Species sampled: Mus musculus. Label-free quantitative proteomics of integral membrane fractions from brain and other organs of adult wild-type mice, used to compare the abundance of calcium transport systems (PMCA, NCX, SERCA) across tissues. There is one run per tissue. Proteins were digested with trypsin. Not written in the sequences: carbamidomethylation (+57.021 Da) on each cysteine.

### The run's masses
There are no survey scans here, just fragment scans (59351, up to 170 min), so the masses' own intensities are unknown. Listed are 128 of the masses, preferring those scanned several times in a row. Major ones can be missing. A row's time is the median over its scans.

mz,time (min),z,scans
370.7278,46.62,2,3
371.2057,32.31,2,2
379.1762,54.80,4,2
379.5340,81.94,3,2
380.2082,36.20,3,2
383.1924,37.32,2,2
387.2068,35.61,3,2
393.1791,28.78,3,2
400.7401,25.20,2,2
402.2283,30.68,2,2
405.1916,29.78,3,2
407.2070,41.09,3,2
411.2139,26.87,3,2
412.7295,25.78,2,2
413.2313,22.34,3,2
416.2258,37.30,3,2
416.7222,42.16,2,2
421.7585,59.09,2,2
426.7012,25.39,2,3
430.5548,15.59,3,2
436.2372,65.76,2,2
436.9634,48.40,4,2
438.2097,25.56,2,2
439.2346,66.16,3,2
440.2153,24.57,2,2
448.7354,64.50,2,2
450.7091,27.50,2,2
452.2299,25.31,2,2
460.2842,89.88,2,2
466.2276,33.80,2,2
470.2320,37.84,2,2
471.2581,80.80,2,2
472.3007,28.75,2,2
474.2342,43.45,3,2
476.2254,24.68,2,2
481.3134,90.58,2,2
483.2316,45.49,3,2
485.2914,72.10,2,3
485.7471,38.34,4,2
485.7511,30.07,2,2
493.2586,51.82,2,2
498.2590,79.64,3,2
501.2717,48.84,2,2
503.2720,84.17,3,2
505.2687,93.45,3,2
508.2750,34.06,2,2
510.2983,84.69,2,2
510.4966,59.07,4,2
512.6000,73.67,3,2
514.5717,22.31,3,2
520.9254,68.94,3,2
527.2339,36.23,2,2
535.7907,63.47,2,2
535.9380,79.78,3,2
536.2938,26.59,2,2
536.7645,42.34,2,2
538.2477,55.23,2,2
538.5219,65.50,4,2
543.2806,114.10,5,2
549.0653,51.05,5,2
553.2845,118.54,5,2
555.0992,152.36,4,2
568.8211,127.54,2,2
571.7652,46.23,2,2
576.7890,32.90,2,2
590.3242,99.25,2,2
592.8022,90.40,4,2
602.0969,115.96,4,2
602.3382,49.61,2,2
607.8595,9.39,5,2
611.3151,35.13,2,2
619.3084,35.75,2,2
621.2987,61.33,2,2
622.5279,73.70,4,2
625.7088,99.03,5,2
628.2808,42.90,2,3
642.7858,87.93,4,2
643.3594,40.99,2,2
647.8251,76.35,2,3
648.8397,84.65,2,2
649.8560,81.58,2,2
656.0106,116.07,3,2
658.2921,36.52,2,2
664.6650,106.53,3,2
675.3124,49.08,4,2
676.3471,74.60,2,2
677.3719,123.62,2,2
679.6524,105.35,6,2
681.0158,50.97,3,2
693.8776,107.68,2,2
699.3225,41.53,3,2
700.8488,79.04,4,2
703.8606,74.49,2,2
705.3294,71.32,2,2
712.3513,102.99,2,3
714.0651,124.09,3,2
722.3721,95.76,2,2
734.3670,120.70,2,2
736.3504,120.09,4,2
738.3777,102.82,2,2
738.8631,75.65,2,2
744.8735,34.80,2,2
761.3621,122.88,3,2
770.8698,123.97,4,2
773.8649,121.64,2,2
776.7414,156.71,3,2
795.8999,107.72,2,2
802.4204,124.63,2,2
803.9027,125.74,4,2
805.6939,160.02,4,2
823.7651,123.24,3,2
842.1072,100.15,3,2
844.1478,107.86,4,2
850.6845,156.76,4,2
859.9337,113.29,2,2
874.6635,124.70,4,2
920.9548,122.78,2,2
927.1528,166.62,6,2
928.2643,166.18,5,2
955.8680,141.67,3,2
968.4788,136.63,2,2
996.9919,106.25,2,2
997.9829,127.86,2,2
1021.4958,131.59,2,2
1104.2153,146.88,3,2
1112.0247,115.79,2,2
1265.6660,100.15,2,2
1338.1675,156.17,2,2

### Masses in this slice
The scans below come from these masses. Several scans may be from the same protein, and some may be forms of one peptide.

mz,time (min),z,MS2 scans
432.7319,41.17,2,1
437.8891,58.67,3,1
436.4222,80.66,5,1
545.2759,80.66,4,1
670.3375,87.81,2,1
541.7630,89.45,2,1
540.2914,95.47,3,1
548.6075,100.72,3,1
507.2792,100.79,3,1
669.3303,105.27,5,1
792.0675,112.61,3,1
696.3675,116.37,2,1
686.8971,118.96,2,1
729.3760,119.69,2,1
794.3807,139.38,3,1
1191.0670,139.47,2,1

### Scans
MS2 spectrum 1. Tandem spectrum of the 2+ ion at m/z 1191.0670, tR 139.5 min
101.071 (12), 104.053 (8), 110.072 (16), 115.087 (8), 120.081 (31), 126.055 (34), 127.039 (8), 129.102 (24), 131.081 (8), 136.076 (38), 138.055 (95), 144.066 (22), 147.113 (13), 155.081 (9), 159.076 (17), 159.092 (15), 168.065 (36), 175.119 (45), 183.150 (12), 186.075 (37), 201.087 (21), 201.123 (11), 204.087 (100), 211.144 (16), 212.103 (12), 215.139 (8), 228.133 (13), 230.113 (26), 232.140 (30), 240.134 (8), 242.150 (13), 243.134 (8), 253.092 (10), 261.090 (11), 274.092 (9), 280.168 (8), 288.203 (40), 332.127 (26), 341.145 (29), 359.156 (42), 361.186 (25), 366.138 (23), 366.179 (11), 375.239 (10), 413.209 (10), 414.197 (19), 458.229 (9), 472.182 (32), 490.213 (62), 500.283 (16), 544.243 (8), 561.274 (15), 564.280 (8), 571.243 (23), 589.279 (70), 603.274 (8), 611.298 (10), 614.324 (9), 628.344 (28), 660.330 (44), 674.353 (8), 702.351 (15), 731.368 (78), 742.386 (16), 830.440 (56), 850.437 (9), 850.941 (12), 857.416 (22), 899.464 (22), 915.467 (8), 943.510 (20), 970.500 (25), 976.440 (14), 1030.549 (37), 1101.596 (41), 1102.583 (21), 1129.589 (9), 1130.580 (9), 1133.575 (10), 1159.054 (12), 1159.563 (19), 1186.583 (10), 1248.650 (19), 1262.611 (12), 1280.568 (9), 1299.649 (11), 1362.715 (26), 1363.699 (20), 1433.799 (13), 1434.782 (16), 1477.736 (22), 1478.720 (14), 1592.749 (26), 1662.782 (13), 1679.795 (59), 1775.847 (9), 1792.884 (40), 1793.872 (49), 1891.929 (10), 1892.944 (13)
Leading candidate: SAAEMVLSDDNFASIVAAVEEGR (confidence 0.99)
From: Sarcoplasmic/endoplasmic reticulum calcium ATPase 3 (Atp2a3, Q64518)
Explained peaks: [(104.053, "Imm-M"), (120.081, "Imm-F"), (131.081, "a2"), (159.076, "b2"), (175.119, "y1"), (212.103, "b3-H2O"), (230.113, "b3"), (232.140, "y2"), (242.150, "int VAA"), (332.127, "int AEM"), (341.145, "b4-H2O"), (359.156, "b4"), (361.186, "y3"), (472.182, "b5-H2O"), (571.243, "b6-H2O"), (660.330, "y6"), (674.353, "a7"), (702.351, "b7"), (731.368, "y7"), (830.440, "y8"), (943.510, "y9"), (1030.549, "y10"), (1101.596, "y11"), (1248.650, "y12"), (1280.568, "b12"), (1362.715, "y13"), (1477.736, "y14"), (1592.749, "y15"), (1662.782, "y16-NH3"), (1679.795, "y16"), (1775.847, "b18-NH3"), (1792.884, "y17"), (1793.872, "y17 iso1"), (1891.929, "b19"), (1892.944, "b19 iso1")]

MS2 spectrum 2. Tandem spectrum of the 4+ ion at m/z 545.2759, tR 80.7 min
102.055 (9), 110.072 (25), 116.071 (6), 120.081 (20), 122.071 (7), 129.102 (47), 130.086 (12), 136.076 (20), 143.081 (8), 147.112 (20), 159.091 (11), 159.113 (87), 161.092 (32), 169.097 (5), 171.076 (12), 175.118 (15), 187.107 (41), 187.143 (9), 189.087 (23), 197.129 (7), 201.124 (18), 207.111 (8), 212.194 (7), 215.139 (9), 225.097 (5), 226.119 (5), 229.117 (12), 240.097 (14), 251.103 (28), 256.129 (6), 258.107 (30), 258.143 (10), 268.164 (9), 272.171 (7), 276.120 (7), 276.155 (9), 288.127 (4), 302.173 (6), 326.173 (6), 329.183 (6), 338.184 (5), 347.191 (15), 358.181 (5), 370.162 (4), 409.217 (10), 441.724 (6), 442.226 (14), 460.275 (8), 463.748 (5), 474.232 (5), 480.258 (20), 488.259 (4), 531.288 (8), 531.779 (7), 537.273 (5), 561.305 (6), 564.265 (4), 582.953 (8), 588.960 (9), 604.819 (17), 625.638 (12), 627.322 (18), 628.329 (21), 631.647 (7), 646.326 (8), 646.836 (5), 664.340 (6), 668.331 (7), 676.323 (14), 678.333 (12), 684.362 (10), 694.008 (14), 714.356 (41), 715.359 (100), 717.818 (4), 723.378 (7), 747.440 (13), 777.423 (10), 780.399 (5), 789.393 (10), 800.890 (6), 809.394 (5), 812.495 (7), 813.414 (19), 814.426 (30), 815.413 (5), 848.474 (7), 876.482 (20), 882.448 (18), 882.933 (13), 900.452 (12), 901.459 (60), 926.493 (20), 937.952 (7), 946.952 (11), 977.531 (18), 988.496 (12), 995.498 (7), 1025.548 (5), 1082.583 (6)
Leading candidate: VSVEWDKDHGVLESHLAEK (confidence 0.99)
From: Soluble calcium-activated nucleotidase 1 (Cant1, Q8VCF1)
Explained peaks: [(102.055, "Imm-E"), (110.072, "Imm-H"), (129.102, "y1-H2O"), (130.086, "y1-NH3"), (147.112, "y1"), (159.091, "Imm-W"), (159.113, "a2"), (169.097, "b2-H2O"), (187.107, "b2"), (258.143, "y2-H2O"), (268.164, "b3-H2O"), (276.155, "y2"), (329.183, "y3-H2O"), (347.191, "y3"), (460.275, "y4"), (463.748, "y8²⁺"), (488.259, "y13³⁺"), (631.647, "y16³⁺"), (684.362, "y6"), (723.378, "y13-NH3²⁺"), (780.399, "y14-H2O²⁺"), (789.393, "y14²⁺"), (813.414, "y7"), (882.448, "y15²⁺"), (926.493, "y8"), (937.952, "y16-H2O²⁺"), (946.952, "y16²⁺"), (1025.548, "y9"), (1082.583, "y10")]
Probably co-isolated: TSSVSFASFR [z=2] - y1 175.118, b2 189.087, b3 276.120, y3 409.217, y4 480.258, y5 627.322, y6 714.356, y8 900.452

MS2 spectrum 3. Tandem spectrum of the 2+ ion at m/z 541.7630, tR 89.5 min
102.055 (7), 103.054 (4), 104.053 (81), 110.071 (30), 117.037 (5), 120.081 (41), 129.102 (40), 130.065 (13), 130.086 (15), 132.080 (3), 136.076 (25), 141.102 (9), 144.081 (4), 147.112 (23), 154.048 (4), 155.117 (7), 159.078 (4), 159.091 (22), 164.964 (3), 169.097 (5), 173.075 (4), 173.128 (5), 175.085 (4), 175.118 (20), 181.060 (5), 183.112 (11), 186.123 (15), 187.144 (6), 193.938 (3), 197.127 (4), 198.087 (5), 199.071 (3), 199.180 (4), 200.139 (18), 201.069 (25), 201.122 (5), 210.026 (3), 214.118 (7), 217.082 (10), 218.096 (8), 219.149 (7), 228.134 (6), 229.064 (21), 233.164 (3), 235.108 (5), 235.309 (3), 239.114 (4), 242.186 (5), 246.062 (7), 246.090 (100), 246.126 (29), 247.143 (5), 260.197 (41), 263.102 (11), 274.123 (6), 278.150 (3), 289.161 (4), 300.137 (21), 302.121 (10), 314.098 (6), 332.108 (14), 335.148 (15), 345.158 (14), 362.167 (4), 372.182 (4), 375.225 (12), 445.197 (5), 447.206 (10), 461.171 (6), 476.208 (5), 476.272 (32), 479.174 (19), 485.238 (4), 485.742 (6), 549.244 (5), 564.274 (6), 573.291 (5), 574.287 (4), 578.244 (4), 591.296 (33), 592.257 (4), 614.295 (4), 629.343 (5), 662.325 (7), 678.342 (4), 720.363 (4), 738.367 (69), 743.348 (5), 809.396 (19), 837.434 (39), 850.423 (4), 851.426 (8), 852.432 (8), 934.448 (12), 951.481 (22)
Leading candidate: MNVFDTDLK (confidence 0.99)
From: Sarcoplasmic/endoplasmic reticulum calcium ATPase 3 (Atp2a3, Q64518)
Explained peaks: [(104.053, "Imm-M"), (120.081, "Imm-F"), (129.102, "y1-H2O"), (130.086, "y1-NH3"), (147.112, "y1"), (186.123, "int NV-CO"), (199.071, "int DT-H2O"), (214.118, "int NV"), (217.082, "int DT"), (218.096, "a2"), (219.149, "int VF-CO"), (229.064, "b2-NH3"), (235.108, "int FD-CO"), (242.186, "y2-H2O"), (246.090, "b2"), (247.143, "int VF"), (260.197, "y2"), (263.102, "int FD"), (314.098, "int DTD-H2O"), (332.108, "int DTD"), (345.158, "b3"), (375.225, "y3"), (476.272, "y4"), (479.174, "int FDTD"), (573.291, "y5-H2O"), (591.296, "y5"), (720.363, "y6-H2O"), (738.367, "y6"), (837.434, "y7"), (934.448, "y8-NH3"), (951.481, "y8")]

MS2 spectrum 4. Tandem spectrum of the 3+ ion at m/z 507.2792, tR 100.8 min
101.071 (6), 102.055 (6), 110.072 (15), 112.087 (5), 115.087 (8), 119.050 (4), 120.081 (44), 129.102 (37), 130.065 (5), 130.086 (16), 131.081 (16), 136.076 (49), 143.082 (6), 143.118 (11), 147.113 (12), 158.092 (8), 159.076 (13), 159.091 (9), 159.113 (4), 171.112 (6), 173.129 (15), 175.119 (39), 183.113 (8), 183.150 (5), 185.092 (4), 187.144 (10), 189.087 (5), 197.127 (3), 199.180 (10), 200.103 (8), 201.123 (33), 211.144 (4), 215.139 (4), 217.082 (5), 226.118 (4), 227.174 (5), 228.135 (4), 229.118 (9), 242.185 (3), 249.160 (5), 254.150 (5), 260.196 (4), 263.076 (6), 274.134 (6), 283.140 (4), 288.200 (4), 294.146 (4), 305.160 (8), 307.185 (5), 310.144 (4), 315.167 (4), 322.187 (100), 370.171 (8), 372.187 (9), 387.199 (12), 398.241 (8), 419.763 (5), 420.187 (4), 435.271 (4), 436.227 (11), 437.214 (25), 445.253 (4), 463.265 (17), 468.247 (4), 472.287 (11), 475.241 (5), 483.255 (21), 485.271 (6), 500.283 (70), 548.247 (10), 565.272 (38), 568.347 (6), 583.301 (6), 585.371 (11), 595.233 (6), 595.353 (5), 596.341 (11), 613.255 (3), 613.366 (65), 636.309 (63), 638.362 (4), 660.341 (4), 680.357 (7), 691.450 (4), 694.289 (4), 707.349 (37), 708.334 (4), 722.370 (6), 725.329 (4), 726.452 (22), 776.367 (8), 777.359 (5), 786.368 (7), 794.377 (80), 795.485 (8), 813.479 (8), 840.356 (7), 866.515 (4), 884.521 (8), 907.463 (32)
Leading candidate: KGSNLLLSAAQDFR (confidence 0.99)
From: Soluble calcium-activated nucleotidase 1 (Cant1, Q8VCF1)
Explained peaks: [(101.071, "Imm-Q"), (112.087, "Imm-R-NH3"), (115.087, "int AA-CO"), (120.081, "Imm-F"), (131.081, "int SA-CO"), (143.082, "int AA"), (158.092, "y1-NH3"), (159.076, "int SA"), (173.129, "int LS-CO"), (175.119, "y1"), (183.113, "int LS-H2O"), (199.180, "int LL-CO"), (200.103, "int AQ"), (201.123, "int LS"), (227.174, "int LL"), (228.135, "int NL"), (274.134, "y4-H2O²⁺"), (283.140, "y4²⁺"), (305.160, "y2-NH3"), (307.185, "b6²⁺"), (310.144, "y5-NH3²⁺"), (315.167, "int SNL"), (322.187, "y2"), (370.171, "b4-NH3"), (372.187, "int GSNL"), (387.199, "b4"), (398.241, "b8-H2O²⁺"), (420.187, "y3-NH3"), (437.214, "y3"), (472.287, "a5"), (483.255, "b5-NH3"), (500.283, "b5"), (548.247, "y4-NH3"), (565.272, "y4"), (585.371, "a6"), (595.353, "b6-H2O"), (596.341, "b6-NH3"), (613.366, "b6"), (636.309, "y5"), (707.349, "y6"), (726.452, "b7"), (776.367, "y7-H2O"), (777.359, "y7-NH3"), (794.377, "y7"), (813.479, "b8"), (866.515, "b9-H2O"), (884.521, "b9"), (907.463, "y8")]

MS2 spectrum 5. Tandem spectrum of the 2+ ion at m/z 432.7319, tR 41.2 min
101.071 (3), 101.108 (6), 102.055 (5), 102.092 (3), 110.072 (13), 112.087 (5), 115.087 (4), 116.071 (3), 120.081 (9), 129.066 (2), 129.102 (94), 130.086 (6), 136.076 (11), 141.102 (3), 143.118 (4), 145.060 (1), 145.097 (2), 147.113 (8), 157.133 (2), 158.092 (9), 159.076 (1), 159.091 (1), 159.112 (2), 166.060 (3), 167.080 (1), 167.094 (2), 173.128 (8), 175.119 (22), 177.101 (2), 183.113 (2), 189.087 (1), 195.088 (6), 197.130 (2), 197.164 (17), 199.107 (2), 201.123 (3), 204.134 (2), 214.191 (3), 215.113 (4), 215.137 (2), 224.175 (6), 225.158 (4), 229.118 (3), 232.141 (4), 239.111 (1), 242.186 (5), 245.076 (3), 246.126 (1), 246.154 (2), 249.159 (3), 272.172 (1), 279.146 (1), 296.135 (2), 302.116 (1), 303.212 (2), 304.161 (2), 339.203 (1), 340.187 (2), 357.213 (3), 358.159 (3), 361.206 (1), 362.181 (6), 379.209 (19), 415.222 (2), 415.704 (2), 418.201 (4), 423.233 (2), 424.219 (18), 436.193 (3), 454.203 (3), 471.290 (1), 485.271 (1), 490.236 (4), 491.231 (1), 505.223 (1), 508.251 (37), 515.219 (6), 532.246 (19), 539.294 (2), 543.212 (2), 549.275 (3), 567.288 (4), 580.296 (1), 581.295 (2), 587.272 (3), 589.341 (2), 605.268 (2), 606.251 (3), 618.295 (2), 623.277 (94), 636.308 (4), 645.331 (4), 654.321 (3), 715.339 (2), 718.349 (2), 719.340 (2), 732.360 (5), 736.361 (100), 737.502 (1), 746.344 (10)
Leading candidate: KLDEFGR (confidence 0.99)
From: Sarcoplasmic/endoplasmic reticulum calcium ATPase 3 (Atp2a3, Q64518)
Explained peaks: [(101.108, "a1"), (102.055, "Imm-E"), (112.087, "Imm-R-NH3"), (120.081, "Imm-F"), (158.092, "y1-NH3"), (175.119, "y1"), (201.123, "int LD-CO"), (214.191, "a2"), (215.113, "y2-NH3"), (224.175, "b2-H2O"), (225.158, "b2-NH3"), (229.118, "int LD"), (232.141, "y2"), (242.186, "b2"), (245.076, "int DE"), (339.203, "b3-H2O"), (340.187, "b3-NH3"), (357.213, "b3"), (358.159, "int LDE"), (362.181, "y3-NH3"), (379.209, "y3"), (424.219, "p-NH3²⁺"), (490.236, "y4-H2O"), (508.251, "y4"), (605.268, "y5-H2O"), (606.251, "y5-NH3"), (623.277, "y5"), (718.349, "y6-H2O"), (719.340, "y6-NH3"), (736.361, "y6")]
Probably co-isolated: GHTTGLSLNNER [z=3] - b2 195.088, b3 296.135, y2 304.161, y3 418.201, b5 454.203, y4 532.246, b6 567.288, y5 645.331, b7 654.321, y6 732.360

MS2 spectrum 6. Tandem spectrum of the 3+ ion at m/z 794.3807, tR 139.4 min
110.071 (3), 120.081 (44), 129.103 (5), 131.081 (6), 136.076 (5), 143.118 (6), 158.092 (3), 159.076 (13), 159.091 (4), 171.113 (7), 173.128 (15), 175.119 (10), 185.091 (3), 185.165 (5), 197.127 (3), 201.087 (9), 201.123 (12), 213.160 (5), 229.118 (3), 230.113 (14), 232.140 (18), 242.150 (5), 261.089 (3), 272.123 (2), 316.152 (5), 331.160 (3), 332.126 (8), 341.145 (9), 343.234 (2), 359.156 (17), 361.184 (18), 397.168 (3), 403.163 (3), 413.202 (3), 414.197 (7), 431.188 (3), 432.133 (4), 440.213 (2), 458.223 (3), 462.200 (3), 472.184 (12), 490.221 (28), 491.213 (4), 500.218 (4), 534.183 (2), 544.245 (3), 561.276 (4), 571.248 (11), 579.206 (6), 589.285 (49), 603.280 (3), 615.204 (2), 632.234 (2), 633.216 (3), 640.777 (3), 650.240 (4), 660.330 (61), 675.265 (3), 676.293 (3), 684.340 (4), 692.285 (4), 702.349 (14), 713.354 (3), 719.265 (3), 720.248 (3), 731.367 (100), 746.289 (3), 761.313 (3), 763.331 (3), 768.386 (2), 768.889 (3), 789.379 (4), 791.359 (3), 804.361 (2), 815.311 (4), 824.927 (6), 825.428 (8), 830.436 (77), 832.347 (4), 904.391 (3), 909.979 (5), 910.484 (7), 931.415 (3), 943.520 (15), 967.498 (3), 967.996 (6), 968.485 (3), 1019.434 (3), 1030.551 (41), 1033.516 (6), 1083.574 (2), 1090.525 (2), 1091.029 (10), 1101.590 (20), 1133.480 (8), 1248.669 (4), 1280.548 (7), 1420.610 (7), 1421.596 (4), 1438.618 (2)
Same neutral mass as scan 1, in a different charge state and at about the same time. The peaks in common include scan 1's y2, y3, y6, y7, y8, y9, y10 and y11.
Leading candidate: SAAEMVLSDDNFASIVAAVEEGR (confidence 0.99)
From: Sarcoplasmic/endoplasmic reticulum calcium ATPase 3 (Atp2a3, Q64518)
Explained peaks: [(120.081, "Imm-F"), (131.081, "a2"), (143.118, "int VA-CO"), (158.092, "y1-NH3"), (159.076, "b2"), (171.113, "int VA"), (173.128, "int LS-CO"), (175.119, "y1"), (185.165, "int VL-CO"), (201.087, "int AE"), (201.123, "int LS"), (213.160, "int VL"), (229.118, "int VE"), (230.113, "b3"), (232.140, "y2"), (242.150, "int VAA"), (261.089, "int EM"), (272.123, "int AAE"), (316.152, "int LSD"), (331.160, "a4"), (332.126, "int AEM"), (341.145, "b4-H2O"), (359.156, "b4"), (361.184, "y3"), (403.163, "int AAEM"), (432.133, "int SDDN"), (472.184, "b5-H2O"), (490.221, "y4"), (571.248, "b6-H2O"), (660.330, "y6"), (684.340, "b7-H2O"), (702.349, "b7"), (713.354, "y7-H2O"), (731.367, "y7"), (789.379, "b8"), (830.436, "y8"), (943.520, "y9"), (1019.434, "b10"), (1030.551, "y10"), (1083.574, "y11-H2O"), (1101.590, "y11"), (1133.480, "b11"), (1280.548, "b12"), (1420.610, "b14-H2O"), (1421.596, "b14-NH3"), (1438.618, "b14")]

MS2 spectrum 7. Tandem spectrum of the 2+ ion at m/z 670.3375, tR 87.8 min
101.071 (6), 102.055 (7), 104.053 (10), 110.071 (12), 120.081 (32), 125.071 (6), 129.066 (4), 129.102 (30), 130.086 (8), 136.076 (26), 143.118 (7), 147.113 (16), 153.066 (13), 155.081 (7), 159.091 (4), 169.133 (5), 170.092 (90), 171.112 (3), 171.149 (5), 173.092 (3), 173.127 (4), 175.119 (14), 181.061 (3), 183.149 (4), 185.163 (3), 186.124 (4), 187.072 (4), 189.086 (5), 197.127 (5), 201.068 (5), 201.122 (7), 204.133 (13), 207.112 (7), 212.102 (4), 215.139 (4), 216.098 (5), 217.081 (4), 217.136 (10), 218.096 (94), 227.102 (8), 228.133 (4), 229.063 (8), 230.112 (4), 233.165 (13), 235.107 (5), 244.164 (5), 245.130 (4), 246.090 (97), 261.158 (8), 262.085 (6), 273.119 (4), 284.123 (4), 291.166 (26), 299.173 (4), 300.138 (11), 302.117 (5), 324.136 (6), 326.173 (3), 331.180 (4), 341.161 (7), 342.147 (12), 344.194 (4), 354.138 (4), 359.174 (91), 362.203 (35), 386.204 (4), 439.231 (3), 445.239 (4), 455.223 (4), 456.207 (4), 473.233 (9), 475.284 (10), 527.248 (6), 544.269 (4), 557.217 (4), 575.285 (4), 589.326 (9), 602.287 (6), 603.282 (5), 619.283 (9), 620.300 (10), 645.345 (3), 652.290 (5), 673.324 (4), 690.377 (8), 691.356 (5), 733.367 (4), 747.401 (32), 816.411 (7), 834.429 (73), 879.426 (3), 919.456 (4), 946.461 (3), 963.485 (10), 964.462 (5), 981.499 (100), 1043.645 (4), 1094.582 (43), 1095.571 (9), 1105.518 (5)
Leading candidate: NMLFSGTNIASGK (confidence 0.99)
From: Sarcoplasmic/endoplasmic reticulum calcium ATPase 3 (Atp2a3, Q64518)
Explained peaks: [(104.053, "Imm-M"), (120.081, "Imm-F"), (129.102, "y1-H2O"), (130.086, "y1-NH3"), (147.113, "y1"), (186.124, "y2-H2O"), (204.133, "y2"), (207.112, "int FS-CO"), (216.098, "int TN"), (217.136, "int ML-CO"), (218.096, "a2"), (228.133, "int NI"), (229.063, "b2-NH3"), (233.165, "int LF-CO"), (235.107, "int FS"), (245.130, "int ML"), (246.090, "b2"), (261.158, "int LF"), (273.119, "int GTN"), (291.166, "y3"), (299.173, "int NIA"), (331.180, "a3"), (341.161, "b3-H2O"), (342.147, "b3-NH3"), (344.194, "y4-H2O"), (359.174, "b3"), (362.203, "y4"), (386.204, "int GTNI"), (475.284, "y5"), (589.326, "y6"), (690.377, "y7"), (747.401, "y8"), (834.429, "y9"), (963.485, "y10-H2O"), (964.462, "y10-NH3"), (981.499, "y10"), (1094.582, "y11")]

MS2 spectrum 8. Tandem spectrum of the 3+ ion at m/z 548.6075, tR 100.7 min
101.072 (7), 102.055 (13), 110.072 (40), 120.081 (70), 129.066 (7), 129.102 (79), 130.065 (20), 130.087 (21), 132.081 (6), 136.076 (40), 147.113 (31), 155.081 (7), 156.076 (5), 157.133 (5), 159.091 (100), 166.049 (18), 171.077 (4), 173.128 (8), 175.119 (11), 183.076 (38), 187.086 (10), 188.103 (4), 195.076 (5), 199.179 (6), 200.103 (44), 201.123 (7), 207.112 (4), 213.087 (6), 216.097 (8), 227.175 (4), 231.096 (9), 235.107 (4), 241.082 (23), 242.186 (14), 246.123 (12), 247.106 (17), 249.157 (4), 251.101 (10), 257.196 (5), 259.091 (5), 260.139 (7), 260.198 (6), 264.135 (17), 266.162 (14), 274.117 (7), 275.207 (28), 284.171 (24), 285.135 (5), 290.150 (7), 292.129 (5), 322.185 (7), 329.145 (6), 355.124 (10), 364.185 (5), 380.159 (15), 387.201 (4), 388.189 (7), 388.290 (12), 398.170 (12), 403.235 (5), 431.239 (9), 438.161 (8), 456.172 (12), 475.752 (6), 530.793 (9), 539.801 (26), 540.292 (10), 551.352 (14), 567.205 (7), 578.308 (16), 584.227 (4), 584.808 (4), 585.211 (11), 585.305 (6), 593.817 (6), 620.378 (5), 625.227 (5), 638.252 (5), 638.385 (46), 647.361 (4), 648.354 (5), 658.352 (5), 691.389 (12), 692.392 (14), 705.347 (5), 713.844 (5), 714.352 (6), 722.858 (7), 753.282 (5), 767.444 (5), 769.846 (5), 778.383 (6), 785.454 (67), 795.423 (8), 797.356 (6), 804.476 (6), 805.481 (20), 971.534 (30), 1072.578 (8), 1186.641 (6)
Leading candidate: AQEENTWFSYLKK (confidence 0.99)
From: Soluble calcium-activated nucleotidase 1 (Cant1, Q8VCF1)
Explained peaks: [(101.072, "Imm-Q"), (102.055, "Imm-E"), (120.081, "Imm-F"), (129.102, "y1-H2O"), (130.087, "y1-NH3"), (136.076, "Imm-Y"), (147.113, "y1"), (159.091, "Imm-W"), (183.076, "b2-NH3"), (188.103, "int NT-CO"), (200.103, "b2"), (207.112, "int FS-CO"), (216.097, "int NT"), (231.096, "int EE-CO"), (235.107, "int FS"), (241.082, "int EE-H2O"), (242.186, "int LK"), (251.101, "int SY"), (257.196, "y2-H2O"), (259.091, "int EE"), (275.207, "y2"), (329.145, "b3"), (364.185, "int SYL"), (380.159, "int FSY-H2O"), (388.290, "y3"), (398.170, "int FSY"), (551.352, "y4"), (584.808, "y9-H2O²⁺"), (585.305, "y9-NH3²⁺"), (593.817, "y9²⁺"), (620.378, "y5-H2O"), (638.385, "y5"), (713.844, "y11-H2O²⁺"), (714.352, "y11-NH3²⁺"), (722.858, "y11²⁺"), (767.444, "y6-H2O"), (778.383, "y12-NH3²⁺"), (785.454, "y6"), (971.534, "y7"), (1072.578, "y8")]

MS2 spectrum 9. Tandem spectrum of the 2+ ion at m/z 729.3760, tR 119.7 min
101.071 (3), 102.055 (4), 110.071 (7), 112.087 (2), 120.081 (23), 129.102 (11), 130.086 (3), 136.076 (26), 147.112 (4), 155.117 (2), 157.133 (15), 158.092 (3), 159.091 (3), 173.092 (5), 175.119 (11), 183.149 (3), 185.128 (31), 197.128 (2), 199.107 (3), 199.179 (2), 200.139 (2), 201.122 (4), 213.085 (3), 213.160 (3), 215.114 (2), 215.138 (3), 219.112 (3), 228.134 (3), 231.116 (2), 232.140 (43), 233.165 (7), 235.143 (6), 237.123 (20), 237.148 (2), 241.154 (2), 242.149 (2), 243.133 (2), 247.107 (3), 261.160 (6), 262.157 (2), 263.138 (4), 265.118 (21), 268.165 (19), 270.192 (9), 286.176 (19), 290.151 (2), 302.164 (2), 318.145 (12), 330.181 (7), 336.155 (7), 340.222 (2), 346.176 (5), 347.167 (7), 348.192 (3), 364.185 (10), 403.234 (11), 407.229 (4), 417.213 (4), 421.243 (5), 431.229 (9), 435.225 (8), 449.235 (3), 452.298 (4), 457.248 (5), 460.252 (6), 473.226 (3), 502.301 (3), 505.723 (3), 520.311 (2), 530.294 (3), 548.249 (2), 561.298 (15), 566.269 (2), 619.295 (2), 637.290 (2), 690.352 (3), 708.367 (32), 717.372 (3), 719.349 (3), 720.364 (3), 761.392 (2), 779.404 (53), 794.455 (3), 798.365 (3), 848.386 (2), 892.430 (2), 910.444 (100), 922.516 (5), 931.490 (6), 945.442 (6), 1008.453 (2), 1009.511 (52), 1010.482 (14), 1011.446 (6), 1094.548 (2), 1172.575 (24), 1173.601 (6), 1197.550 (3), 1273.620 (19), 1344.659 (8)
Leading candidate: IATYVMAFTLDGR (confidence 0.99)
From: Soluble calcium-activated nucleotidase 1 (Cant1, Q8VCF1)
Explained peaks: [(112.087, "Imm-R-NH3"), (120.081, "Imm-F"), (136.076, "Imm-Y"), (157.133, "a2"), (158.092, "y1-NH3"), (173.092, "int AT"), (175.119, "y1"), (185.128, "b2"), (197.128, "int TL-H2O"), (215.114, "y2-NH3"), (215.138, "int TL"), (219.112, "int AF"), (231.116, "int VM"), (232.140, "y2"), (235.143, "int YV-CO"), (237.123, "int TY-CO"), (247.107, "int TY-H2O"), (263.138, "int YV"), (265.118, "int TY"), (268.165, "b3-H2O"), (286.176, "b3"), (318.145, "int ATY-H2O"), (336.155, "int ATY"), (346.176, "y6-NH3²⁺"), (347.167, "y3"), (364.185, "int TYV"), (421.243, "a4"), (431.229, "b4-H2O"), (435.225, "int ATYV"), (449.235, "b4"), (460.252, "y4"), (530.294, "b5-H2O"), (561.298, "y5"), (690.352, "y6-H2O"), (708.367, "y6"), (720.364, "p-H2O²⁺"), (761.392, "y7-H2O"), (779.404, "y7"), (892.430, "y8-H2O"), (910.444, "y8"), (1009.511, "y9"), (1172.575, "y10"), (1273.620, "y11"), (1344.659, "y12")]

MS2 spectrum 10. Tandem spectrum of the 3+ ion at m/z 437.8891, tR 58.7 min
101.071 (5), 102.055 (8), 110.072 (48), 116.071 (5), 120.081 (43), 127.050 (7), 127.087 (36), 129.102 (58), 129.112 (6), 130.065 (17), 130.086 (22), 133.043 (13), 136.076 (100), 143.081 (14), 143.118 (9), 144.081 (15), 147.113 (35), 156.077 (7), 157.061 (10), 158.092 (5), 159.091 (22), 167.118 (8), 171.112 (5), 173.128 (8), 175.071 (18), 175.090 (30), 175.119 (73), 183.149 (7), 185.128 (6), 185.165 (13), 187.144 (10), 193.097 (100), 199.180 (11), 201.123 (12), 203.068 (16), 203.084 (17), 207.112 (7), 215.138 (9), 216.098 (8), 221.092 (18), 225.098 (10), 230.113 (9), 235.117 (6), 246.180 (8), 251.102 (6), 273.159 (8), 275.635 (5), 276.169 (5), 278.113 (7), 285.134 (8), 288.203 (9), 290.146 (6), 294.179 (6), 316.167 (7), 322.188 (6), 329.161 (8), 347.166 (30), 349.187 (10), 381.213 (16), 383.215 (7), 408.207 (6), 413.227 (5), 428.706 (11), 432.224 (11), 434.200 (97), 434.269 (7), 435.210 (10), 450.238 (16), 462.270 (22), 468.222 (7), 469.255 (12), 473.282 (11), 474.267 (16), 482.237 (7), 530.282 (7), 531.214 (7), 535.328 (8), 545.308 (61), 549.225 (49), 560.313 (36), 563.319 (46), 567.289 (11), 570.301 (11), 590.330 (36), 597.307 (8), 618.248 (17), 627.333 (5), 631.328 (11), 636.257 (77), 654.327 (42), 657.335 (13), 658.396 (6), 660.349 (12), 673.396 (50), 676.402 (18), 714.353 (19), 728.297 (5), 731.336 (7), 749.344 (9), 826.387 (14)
Leading candidate: KGYLTLSDSGDR (confidence 0.99)
From: Soluble calcium-activated nucleotidase 1 (Cant1, Q8VCF1)
Explained peaks: [(129.112, "Imm-R"), (136.076, "Imm-Y"), (158.092, "y1-NH3"), (175.119, "y1"), (273.159, "b5-H2O²⁺"), (290.146, "y2"), (329.161, "y3-H2O"), (347.166, "y3"), (349.187, "b3"), (434.200, "y4"), (462.270, "b4"), (482.237, "y9²⁺"), (531.214, "y5-H2O"), (535.328, "a5"), (545.308, "b5-H2O"), (549.225, "y5"), (563.319, "b5"), (618.248, "y6-H2O"), (636.257, "y6"), (658.396, "b6-H2O"), (676.402, "b6"), (731.336, "y7-H2O"), (749.344, "y7")]
Probably co-isolated: GYGFGM[Oxidation]VK [z=2] - y1 147.113, b2 221.092, y2 246.180, b3 278.113, y4 450.238, y5 597.307, y6 654.327

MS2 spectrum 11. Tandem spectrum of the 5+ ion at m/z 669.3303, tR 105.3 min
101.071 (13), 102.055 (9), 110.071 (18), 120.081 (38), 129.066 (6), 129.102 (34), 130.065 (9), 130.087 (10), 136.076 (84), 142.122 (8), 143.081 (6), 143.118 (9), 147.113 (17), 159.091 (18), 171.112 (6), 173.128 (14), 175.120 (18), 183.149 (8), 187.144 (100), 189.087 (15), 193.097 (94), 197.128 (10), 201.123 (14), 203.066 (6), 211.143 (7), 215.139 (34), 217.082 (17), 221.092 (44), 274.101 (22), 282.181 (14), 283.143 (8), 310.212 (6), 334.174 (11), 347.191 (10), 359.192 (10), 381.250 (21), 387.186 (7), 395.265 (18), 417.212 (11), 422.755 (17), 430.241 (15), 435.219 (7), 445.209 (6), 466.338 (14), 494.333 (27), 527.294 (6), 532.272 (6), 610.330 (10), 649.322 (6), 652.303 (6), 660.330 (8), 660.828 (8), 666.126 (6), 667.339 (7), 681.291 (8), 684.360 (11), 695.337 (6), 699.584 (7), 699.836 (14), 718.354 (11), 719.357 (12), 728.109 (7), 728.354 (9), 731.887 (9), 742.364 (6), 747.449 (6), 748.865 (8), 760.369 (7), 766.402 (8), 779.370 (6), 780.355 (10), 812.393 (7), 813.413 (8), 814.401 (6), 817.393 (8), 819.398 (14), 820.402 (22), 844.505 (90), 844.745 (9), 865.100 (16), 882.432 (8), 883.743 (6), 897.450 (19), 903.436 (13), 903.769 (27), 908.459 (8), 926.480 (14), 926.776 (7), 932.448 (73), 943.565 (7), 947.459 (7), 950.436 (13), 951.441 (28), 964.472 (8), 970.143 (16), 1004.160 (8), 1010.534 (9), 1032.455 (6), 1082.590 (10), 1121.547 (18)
Relative to scan 2, the neutral mass is about 1164.54 Da heavier. Shared peaks include scan 2's y1, y3, y6, y7, y8, y10 and y15²⁺.
Leading candidate: GYLTLSDSGDRVSVEWDKDHGVLESHLAEK (confidence 0.99)
From: Soluble calcium-activated nucleotidase 1 (Cant1, Q8VCF1)
Explained peaks: [(102.055, "Imm-E"), (110.071, "Imm-H"), (129.102, "y1-H2O"), (130.087, "y1-NH3"), (136.076, "Imm-Y"), (147.113, "y1"), (159.091, "Imm-W"), (193.097, "a2"), (221.092, "b2"), (334.174, "b3"), (347.191, "y3"), (417.212, "b4-H2O"), (435.219, "b4"), (610.330, "y11²⁺"), (667.339, "y6-NH3"), (684.360, "y6"), (731.887, "y13²⁺"), (813.413, "y7"), (819.398, "b8-H2O"), (865.100, "y23³⁺"), (882.432, "y15²⁺"), (903.436, "y24³⁺"), (903.769, "y24³⁺ iso1"), (926.480, "y8"), (932.448, "y25³⁺"), (970.143, "y26³⁺"), (1082.590, "y10")]
Probably co-isolated: SEGLMTWELDR [z=2] - y1 175.120, b2 217.082, b3 274.101, b4 387.186, y4 532.272, y5 718.354, y7 950.436

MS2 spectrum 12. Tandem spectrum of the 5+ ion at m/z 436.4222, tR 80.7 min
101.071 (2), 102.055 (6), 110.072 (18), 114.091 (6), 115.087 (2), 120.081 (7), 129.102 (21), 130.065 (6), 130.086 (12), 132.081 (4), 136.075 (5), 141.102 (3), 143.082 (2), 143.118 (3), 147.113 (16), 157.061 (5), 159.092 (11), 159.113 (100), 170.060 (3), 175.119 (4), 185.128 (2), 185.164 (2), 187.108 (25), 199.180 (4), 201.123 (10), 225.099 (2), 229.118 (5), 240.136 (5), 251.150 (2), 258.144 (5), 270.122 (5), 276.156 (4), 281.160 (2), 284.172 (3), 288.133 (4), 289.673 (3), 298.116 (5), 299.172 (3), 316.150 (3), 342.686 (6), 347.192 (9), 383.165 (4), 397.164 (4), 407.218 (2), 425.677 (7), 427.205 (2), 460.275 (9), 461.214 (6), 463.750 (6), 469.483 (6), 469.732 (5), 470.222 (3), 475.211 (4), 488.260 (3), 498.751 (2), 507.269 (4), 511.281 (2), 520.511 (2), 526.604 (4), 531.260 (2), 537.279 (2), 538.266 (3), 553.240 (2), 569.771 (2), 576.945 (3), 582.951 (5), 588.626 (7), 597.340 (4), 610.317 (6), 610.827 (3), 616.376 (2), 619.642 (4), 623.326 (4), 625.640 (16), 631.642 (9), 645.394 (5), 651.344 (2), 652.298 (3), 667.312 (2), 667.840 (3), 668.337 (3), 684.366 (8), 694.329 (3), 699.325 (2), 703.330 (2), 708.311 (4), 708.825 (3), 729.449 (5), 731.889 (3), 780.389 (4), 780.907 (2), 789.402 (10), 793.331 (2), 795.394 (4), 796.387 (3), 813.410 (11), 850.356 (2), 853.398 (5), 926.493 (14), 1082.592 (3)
The same neutral mass as scan 2, in a different charge state and at about the same time. Recurring here: that scan's y6, y7, y8, y8²⁺, y10, y13³⁺, y14²⁺ and y16³⁺.
Leading candidate: VSVEWDKDHGVLESHLAEK (confidence 0.99)
From: Soluble calcium-activated nucleotidase 1 (Cant1, Q8VCF1)
Explained peaks: [(102.055, "Imm-E"), (110.072, "Imm-H"), (129.102, "y1-H2O"), (130.086, "y1-NH3"), (147.113, "y1"), (159.092, "Imm-W"), (159.113, "a2"), (185.128, "int LA"), (187.108, "b2"), (201.123, "int VE-CO"), (225.099, "int SH"), (229.118, "int VE"), (251.150, "int HL"), (258.144, "y2-H2O"), (276.156, "y2"), (299.172, "y5²⁺"), (316.150, "int SVE"), (342.686, "y6²⁺"), (347.192, "y3"), (407.218, "y11³⁺"), (460.275, "y4"), (463.750, "y8²⁺"), (488.260, "y13³⁺"), (526.604, "y14³⁺"), (588.626, "y15³⁺"), (597.340, "y5"), (610.317, "y11²⁺"), (631.642, "y16³⁺"), (667.840, "y12²⁺"), (668.337, "y12²⁺ iso1"), (684.366, "y6"), (731.889, "y13²⁺"), (780.389, "y14-H2O²⁺"), (789.402, "y14²⁺"), (795.394, "y7-H2O"), (796.387, "y7-NH3"), (813.410, "y7"), (926.493, "y8"), (1082.592, "y10")]

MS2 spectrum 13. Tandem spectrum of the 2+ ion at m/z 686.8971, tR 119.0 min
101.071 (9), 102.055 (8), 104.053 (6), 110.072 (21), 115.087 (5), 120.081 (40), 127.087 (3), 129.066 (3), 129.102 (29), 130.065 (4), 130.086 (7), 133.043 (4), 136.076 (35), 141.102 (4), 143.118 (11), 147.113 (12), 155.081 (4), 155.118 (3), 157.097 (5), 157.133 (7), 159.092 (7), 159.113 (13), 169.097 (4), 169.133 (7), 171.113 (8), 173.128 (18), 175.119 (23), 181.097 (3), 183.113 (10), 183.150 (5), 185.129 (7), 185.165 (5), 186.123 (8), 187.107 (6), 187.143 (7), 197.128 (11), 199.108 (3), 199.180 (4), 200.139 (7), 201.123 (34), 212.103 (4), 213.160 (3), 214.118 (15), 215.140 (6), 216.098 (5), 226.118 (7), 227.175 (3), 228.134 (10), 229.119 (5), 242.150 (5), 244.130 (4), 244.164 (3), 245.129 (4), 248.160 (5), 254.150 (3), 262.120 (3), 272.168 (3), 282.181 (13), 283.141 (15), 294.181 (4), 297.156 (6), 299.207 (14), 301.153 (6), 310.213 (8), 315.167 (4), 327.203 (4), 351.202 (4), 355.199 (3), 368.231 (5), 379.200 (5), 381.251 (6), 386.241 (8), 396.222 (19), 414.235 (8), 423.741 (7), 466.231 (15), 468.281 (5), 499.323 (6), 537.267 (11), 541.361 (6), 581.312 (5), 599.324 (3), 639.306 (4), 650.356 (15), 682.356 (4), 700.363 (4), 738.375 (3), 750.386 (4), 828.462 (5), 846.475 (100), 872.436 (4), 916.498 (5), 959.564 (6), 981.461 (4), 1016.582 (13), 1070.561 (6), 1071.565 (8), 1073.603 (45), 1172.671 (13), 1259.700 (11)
Leading candidate: ISVGGLPVLASMTK (confidence 0.99)
From: Soluble calcium-activated nucleotidase 1 (Cant1, Q8VCF1)
Explained peaks: [(104.053, "Imm-M"), (129.102, "y1-H2O"), (130.086, "y1-NH3"), (143.118, "int GL-CO"), (147.113, "y1"), (157.097, "int VG"), (157.133, "int LA-CO"), (159.113, "int SV-CO"), (169.097, "int SV-H2O"), (169.133, "int PV-CO"), (171.113, "int GL"), (173.128, "a2"), (183.113, "b2-H2O"), (185.129, "int LA"), (185.165, "int VL-CO"), (187.107, "int SV"), (197.128, "int PV"), (201.123, "b2"), (213.160, "int VL"), (214.118, "int VGG"), (226.118, "int SVG-H2O"), (228.134, "int GGL"), (244.130, "int SVG"), (248.160, "y2"), (282.181, "b3-H2O"), (301.153, "int SVGG"), (310.213, "int LPV"), (327.203, "int VGGL"), (379.200, "y3"), (381.251, "int PVLA"), (386.241, "a5"), (396.222, "b5-H2O"), (414.235, "b5"), (423.741, "y8²⁺"), (466.231, "y4"), (468.281, "int PVLAS"), (537.267, "y5"), (599.324, "int PVLASM"), (650.356, "y6"), (828.462, "y8-H2O"), (846.475, "y8"), (959.564, "y9"), (1016.582, "y10"), (1073.603, "y11"), (1172.671, "y12"), (1259.700, "y13")]

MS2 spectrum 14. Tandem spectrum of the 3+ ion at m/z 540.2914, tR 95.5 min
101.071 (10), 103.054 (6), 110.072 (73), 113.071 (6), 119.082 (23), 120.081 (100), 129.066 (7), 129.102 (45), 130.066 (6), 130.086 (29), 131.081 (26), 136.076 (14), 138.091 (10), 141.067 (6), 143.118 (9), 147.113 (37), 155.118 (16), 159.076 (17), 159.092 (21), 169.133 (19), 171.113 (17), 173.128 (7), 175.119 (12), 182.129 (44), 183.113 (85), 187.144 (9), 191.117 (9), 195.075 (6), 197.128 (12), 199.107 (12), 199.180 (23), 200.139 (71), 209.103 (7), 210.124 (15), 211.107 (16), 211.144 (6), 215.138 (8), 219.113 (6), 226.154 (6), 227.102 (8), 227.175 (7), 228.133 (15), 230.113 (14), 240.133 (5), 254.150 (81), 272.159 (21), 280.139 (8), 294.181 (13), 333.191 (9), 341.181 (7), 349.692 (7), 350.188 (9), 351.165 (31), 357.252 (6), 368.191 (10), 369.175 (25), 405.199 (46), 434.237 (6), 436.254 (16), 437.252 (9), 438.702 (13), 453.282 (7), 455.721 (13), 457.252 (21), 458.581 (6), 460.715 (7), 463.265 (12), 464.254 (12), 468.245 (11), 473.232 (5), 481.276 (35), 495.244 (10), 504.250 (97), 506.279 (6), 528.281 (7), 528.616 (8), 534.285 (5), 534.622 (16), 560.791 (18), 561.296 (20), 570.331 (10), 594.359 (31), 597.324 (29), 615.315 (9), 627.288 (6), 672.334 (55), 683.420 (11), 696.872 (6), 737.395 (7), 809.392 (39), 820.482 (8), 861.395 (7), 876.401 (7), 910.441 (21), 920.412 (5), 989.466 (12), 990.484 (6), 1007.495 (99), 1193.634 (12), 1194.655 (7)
Leading candidate: QVGTLIPTHGFSSFK (confidence 0.99)
From: Soluble calcium-activated nucleotidase 1 (Cant1, Q8VCF1)
Explained peaks: [(101.071, "a1"), (110.072, "Imm-H"), (120.081, "Imm-F"), (129.102, "y1-H2O"), (130.086, "y1-NH3"), (131.081, "int GT-CO"), (141.067, "int GT-H2O"), (147.113, "y1"), (159.076, "int GT"), (171.113, "int PT-CO"), (187.144, "int TL-CO"), (197.128, "int TL-H2O"), (199.107, "int PT"), (199.180, "int LI-CO"), (200.139, "a2"), (210.124, "b2-H2O"), (211.107, "b2-NH3"), (211.144, "int IP"), (215.138, "int TL"), (227.175, "int LI"), (228.133, "b2"), (254.150, "int GTL-H2O"), (272.159, "int GTL"), (294.181, "y2"), (368.191, "b4-H2O"), (369.175, "b4-NH3"), (405.199, "y7²⁺"), (455.721, "y8²⁺"), (468.245, "y4"), (481.276, "b5-H2O"), (495.244, "y9-H2O²⁺"), (504.250, "y9²⁺"), (534.285, "p-H2O³⁺"), (560.791, "y10²⁺"), (561.296, "y10²⁺ iso1"), (594.359, "b6-H2O"), (615.315, "y5"), (627.288, "int PTHGFS"), (672.334, "y6"), (737.395, "y14-NH3²⁺"), (809.392, "y7"), (910.441, "y8"), (1007.495, "y9")]

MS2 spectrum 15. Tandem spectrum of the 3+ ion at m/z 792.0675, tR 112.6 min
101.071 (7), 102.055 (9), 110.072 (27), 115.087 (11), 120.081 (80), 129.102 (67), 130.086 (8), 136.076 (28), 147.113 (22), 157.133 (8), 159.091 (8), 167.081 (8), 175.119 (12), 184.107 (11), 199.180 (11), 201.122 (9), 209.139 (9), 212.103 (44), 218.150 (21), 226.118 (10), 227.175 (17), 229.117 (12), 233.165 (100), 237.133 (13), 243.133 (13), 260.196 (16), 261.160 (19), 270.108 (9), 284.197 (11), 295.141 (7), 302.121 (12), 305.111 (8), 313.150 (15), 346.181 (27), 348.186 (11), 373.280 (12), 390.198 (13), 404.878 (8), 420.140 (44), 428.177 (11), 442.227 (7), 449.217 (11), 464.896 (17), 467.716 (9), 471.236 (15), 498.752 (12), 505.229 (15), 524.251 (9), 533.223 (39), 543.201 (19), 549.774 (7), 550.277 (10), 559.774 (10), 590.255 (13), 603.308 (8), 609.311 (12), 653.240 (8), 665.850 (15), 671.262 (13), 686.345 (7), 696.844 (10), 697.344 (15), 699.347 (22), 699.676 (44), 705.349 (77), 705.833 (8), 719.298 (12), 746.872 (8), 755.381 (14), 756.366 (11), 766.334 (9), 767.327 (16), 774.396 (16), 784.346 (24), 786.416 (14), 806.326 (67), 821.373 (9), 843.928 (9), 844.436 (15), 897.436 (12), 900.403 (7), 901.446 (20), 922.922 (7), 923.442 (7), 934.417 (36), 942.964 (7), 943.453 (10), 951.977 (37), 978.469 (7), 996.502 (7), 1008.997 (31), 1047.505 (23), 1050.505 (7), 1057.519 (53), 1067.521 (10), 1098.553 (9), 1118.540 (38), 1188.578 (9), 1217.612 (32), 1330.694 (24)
Leading candidate: FIPNTDDQIIVALKSEEDNGR (confidence 0.99)
From: Soluble calcium-activated nucleotidase 1 (Cant1, Q8VCF1)
Explained peaks: [(101.071, "Imm-Q"), (102.055, "Imm-E"), (120.081, "Imm-F"), (175.119, "y1"), (233.165, "a2"), (261.160, "b2"), (284.197, "int IVA"), (295.141, "int PNT-H2O"), (313.150, "int PNT"), (346.181, "y3"), (428.177, "int PNTD"), (467.716, "y8²⁺"), (524.251, "y9²⁺"), (543.201, "int PNTDD"), (559.774, "y10²⁺"), (590.255, "y5"), (609.311, "y11²⁺"), (665.850, "y12²⁺"), (671.262, "int PNTDDQ"), (705.349, "y19³⁺"), (719.298, "y6"), (786.416, "y14²⁺"), (806.326, "y7"), (843.928, "y15²⁺"), (844.436, "y15²⁺ iso1"), (901.446, "y16²⁺"), (934.417, "y8"), (942.964, "y17-H2O²⁺"), (943.453, "y17-NH3²⁺"), (951.977, "y17²⁺"), (1008.997, "y18²⁺"), (1047.505, "y9"), (1057.519, "y19²⁺"), (1118.540, "y10"), (1217.612, "y11"), (1330.694, "y12")]

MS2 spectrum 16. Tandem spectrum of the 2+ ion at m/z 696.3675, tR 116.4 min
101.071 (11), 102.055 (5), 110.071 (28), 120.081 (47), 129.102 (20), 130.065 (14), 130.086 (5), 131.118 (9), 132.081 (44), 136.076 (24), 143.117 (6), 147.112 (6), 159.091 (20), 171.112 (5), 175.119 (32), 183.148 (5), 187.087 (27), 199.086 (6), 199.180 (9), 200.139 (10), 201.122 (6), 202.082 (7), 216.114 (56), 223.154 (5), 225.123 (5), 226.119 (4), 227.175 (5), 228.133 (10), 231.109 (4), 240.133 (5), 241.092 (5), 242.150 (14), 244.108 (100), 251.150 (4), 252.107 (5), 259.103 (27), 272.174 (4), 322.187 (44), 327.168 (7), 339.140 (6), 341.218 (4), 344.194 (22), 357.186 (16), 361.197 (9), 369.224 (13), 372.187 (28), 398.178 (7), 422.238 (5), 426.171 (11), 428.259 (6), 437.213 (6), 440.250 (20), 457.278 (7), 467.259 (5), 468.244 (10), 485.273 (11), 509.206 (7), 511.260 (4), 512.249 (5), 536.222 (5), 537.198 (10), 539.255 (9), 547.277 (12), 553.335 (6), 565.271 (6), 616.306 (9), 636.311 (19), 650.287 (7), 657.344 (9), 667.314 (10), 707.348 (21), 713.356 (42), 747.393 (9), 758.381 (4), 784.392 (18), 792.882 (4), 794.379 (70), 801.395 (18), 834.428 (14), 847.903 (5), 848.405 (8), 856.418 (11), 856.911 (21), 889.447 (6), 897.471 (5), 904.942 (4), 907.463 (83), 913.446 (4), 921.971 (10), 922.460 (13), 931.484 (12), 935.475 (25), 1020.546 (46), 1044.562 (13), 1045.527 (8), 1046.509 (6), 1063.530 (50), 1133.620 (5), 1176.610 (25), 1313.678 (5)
Compared with scan 4, this peptide measures about 128.10 Da lighter. The peaks in common include scan 4's y1, y2, y3, y4, y5, y6, y7 and y8. Moved by the same mass: scan 4's b4 to 259.103 (b3 here), b5 to 372.187 (b4 here), b6 to 485.273 (b5 here).
Leading candidate: GSNLLLSAAQDFR (confidence 0.99)
From: Soluble calcium-activated nucleotidase 1 (Cant1, Q8VCF1)
Explained peaks: [(101.071, "Imm-Q"), (120.081, "Imm-F"), (175.119, "y1"), (231.109, "a3"), (241.092, "b3-H2O"), (259.103, "b3"), (322.187, "y2"), (341.218, "int NLL"), (344.194, "a4"), (372.187, "b4"), (437.213, "y3"), (457.278, "a5"), (467.259, "b5-H2O"), (468.244, "b5-NH3"), (485.273, "b5"), (565.271, "y4"), (636.311, "y5"), (707.348, "y6"), (794.379, "y7"), (889.447, "y8-H2O"), (907.463, "y8"), (1020.546, "y9"), (1133.620, "y10")]
Probably co-isolated: NSDLKPYIIFIAPPSQER [z=3] - b2 202.082, y5 616.306, y6 713.356, y7 784.392, b8 931.484

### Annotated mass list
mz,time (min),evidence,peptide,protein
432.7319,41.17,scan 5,KLDEFGR,Atp2a3
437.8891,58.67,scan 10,KGYLTLSDSGDR,Cant1
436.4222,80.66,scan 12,VSVEWDKDHGVLESHLAEK,Cant1
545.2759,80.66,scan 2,VSVEWDKDHGVLESHLAEK,Cant1
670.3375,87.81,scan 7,NMLFSGTNIASGK,Atp2a3
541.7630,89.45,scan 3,MNVFDTDLK,Atp2a3
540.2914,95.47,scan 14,QVGTLIPTHGFSSFK,Cant1
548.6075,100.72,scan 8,AQEENTWFSYLKK,Cant1
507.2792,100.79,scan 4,KGSNLLLSAAQDFR,Cant1
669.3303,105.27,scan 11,GYLTLSDSGDRVSVEWDKDHGVLESHLAEK,Cant1
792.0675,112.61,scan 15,FIPNTDDQIIVALKSEEDNGR,Cant1
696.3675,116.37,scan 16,GSNLLLSAAQDFR,Cant1
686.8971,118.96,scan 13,ISVGGLPVLASMTK,Cant1
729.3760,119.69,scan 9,IATYVMAFTLDGR,Cant1
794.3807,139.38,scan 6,SAAEMVLSDDNFASIVAAVEEGR,Atp2a3
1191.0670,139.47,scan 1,SAAEMVLSDDNFASIVAAVEEGR,Atp2a3

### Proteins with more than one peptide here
- Scans 1, 3, 5, 6 and 7: 4 peptides of Sarcoplasmic/endoplasmic reticulum calcium ATPase 3 (Atp2a3, Q64518). These scans cover residues 206-218, 252-258, 452-460 and 729-751 of its 999 residues.
- Scans 2, 4, 8, 9, 10, 11, 12, 13, 14, 15 and 16: 10 peptides of Soluble calcium-activated nucleotidase 1 (Cant1, Q8VCF1). These scans cover residues 20-33, 121-163, 317-330 and 336-384 of its 403 residues.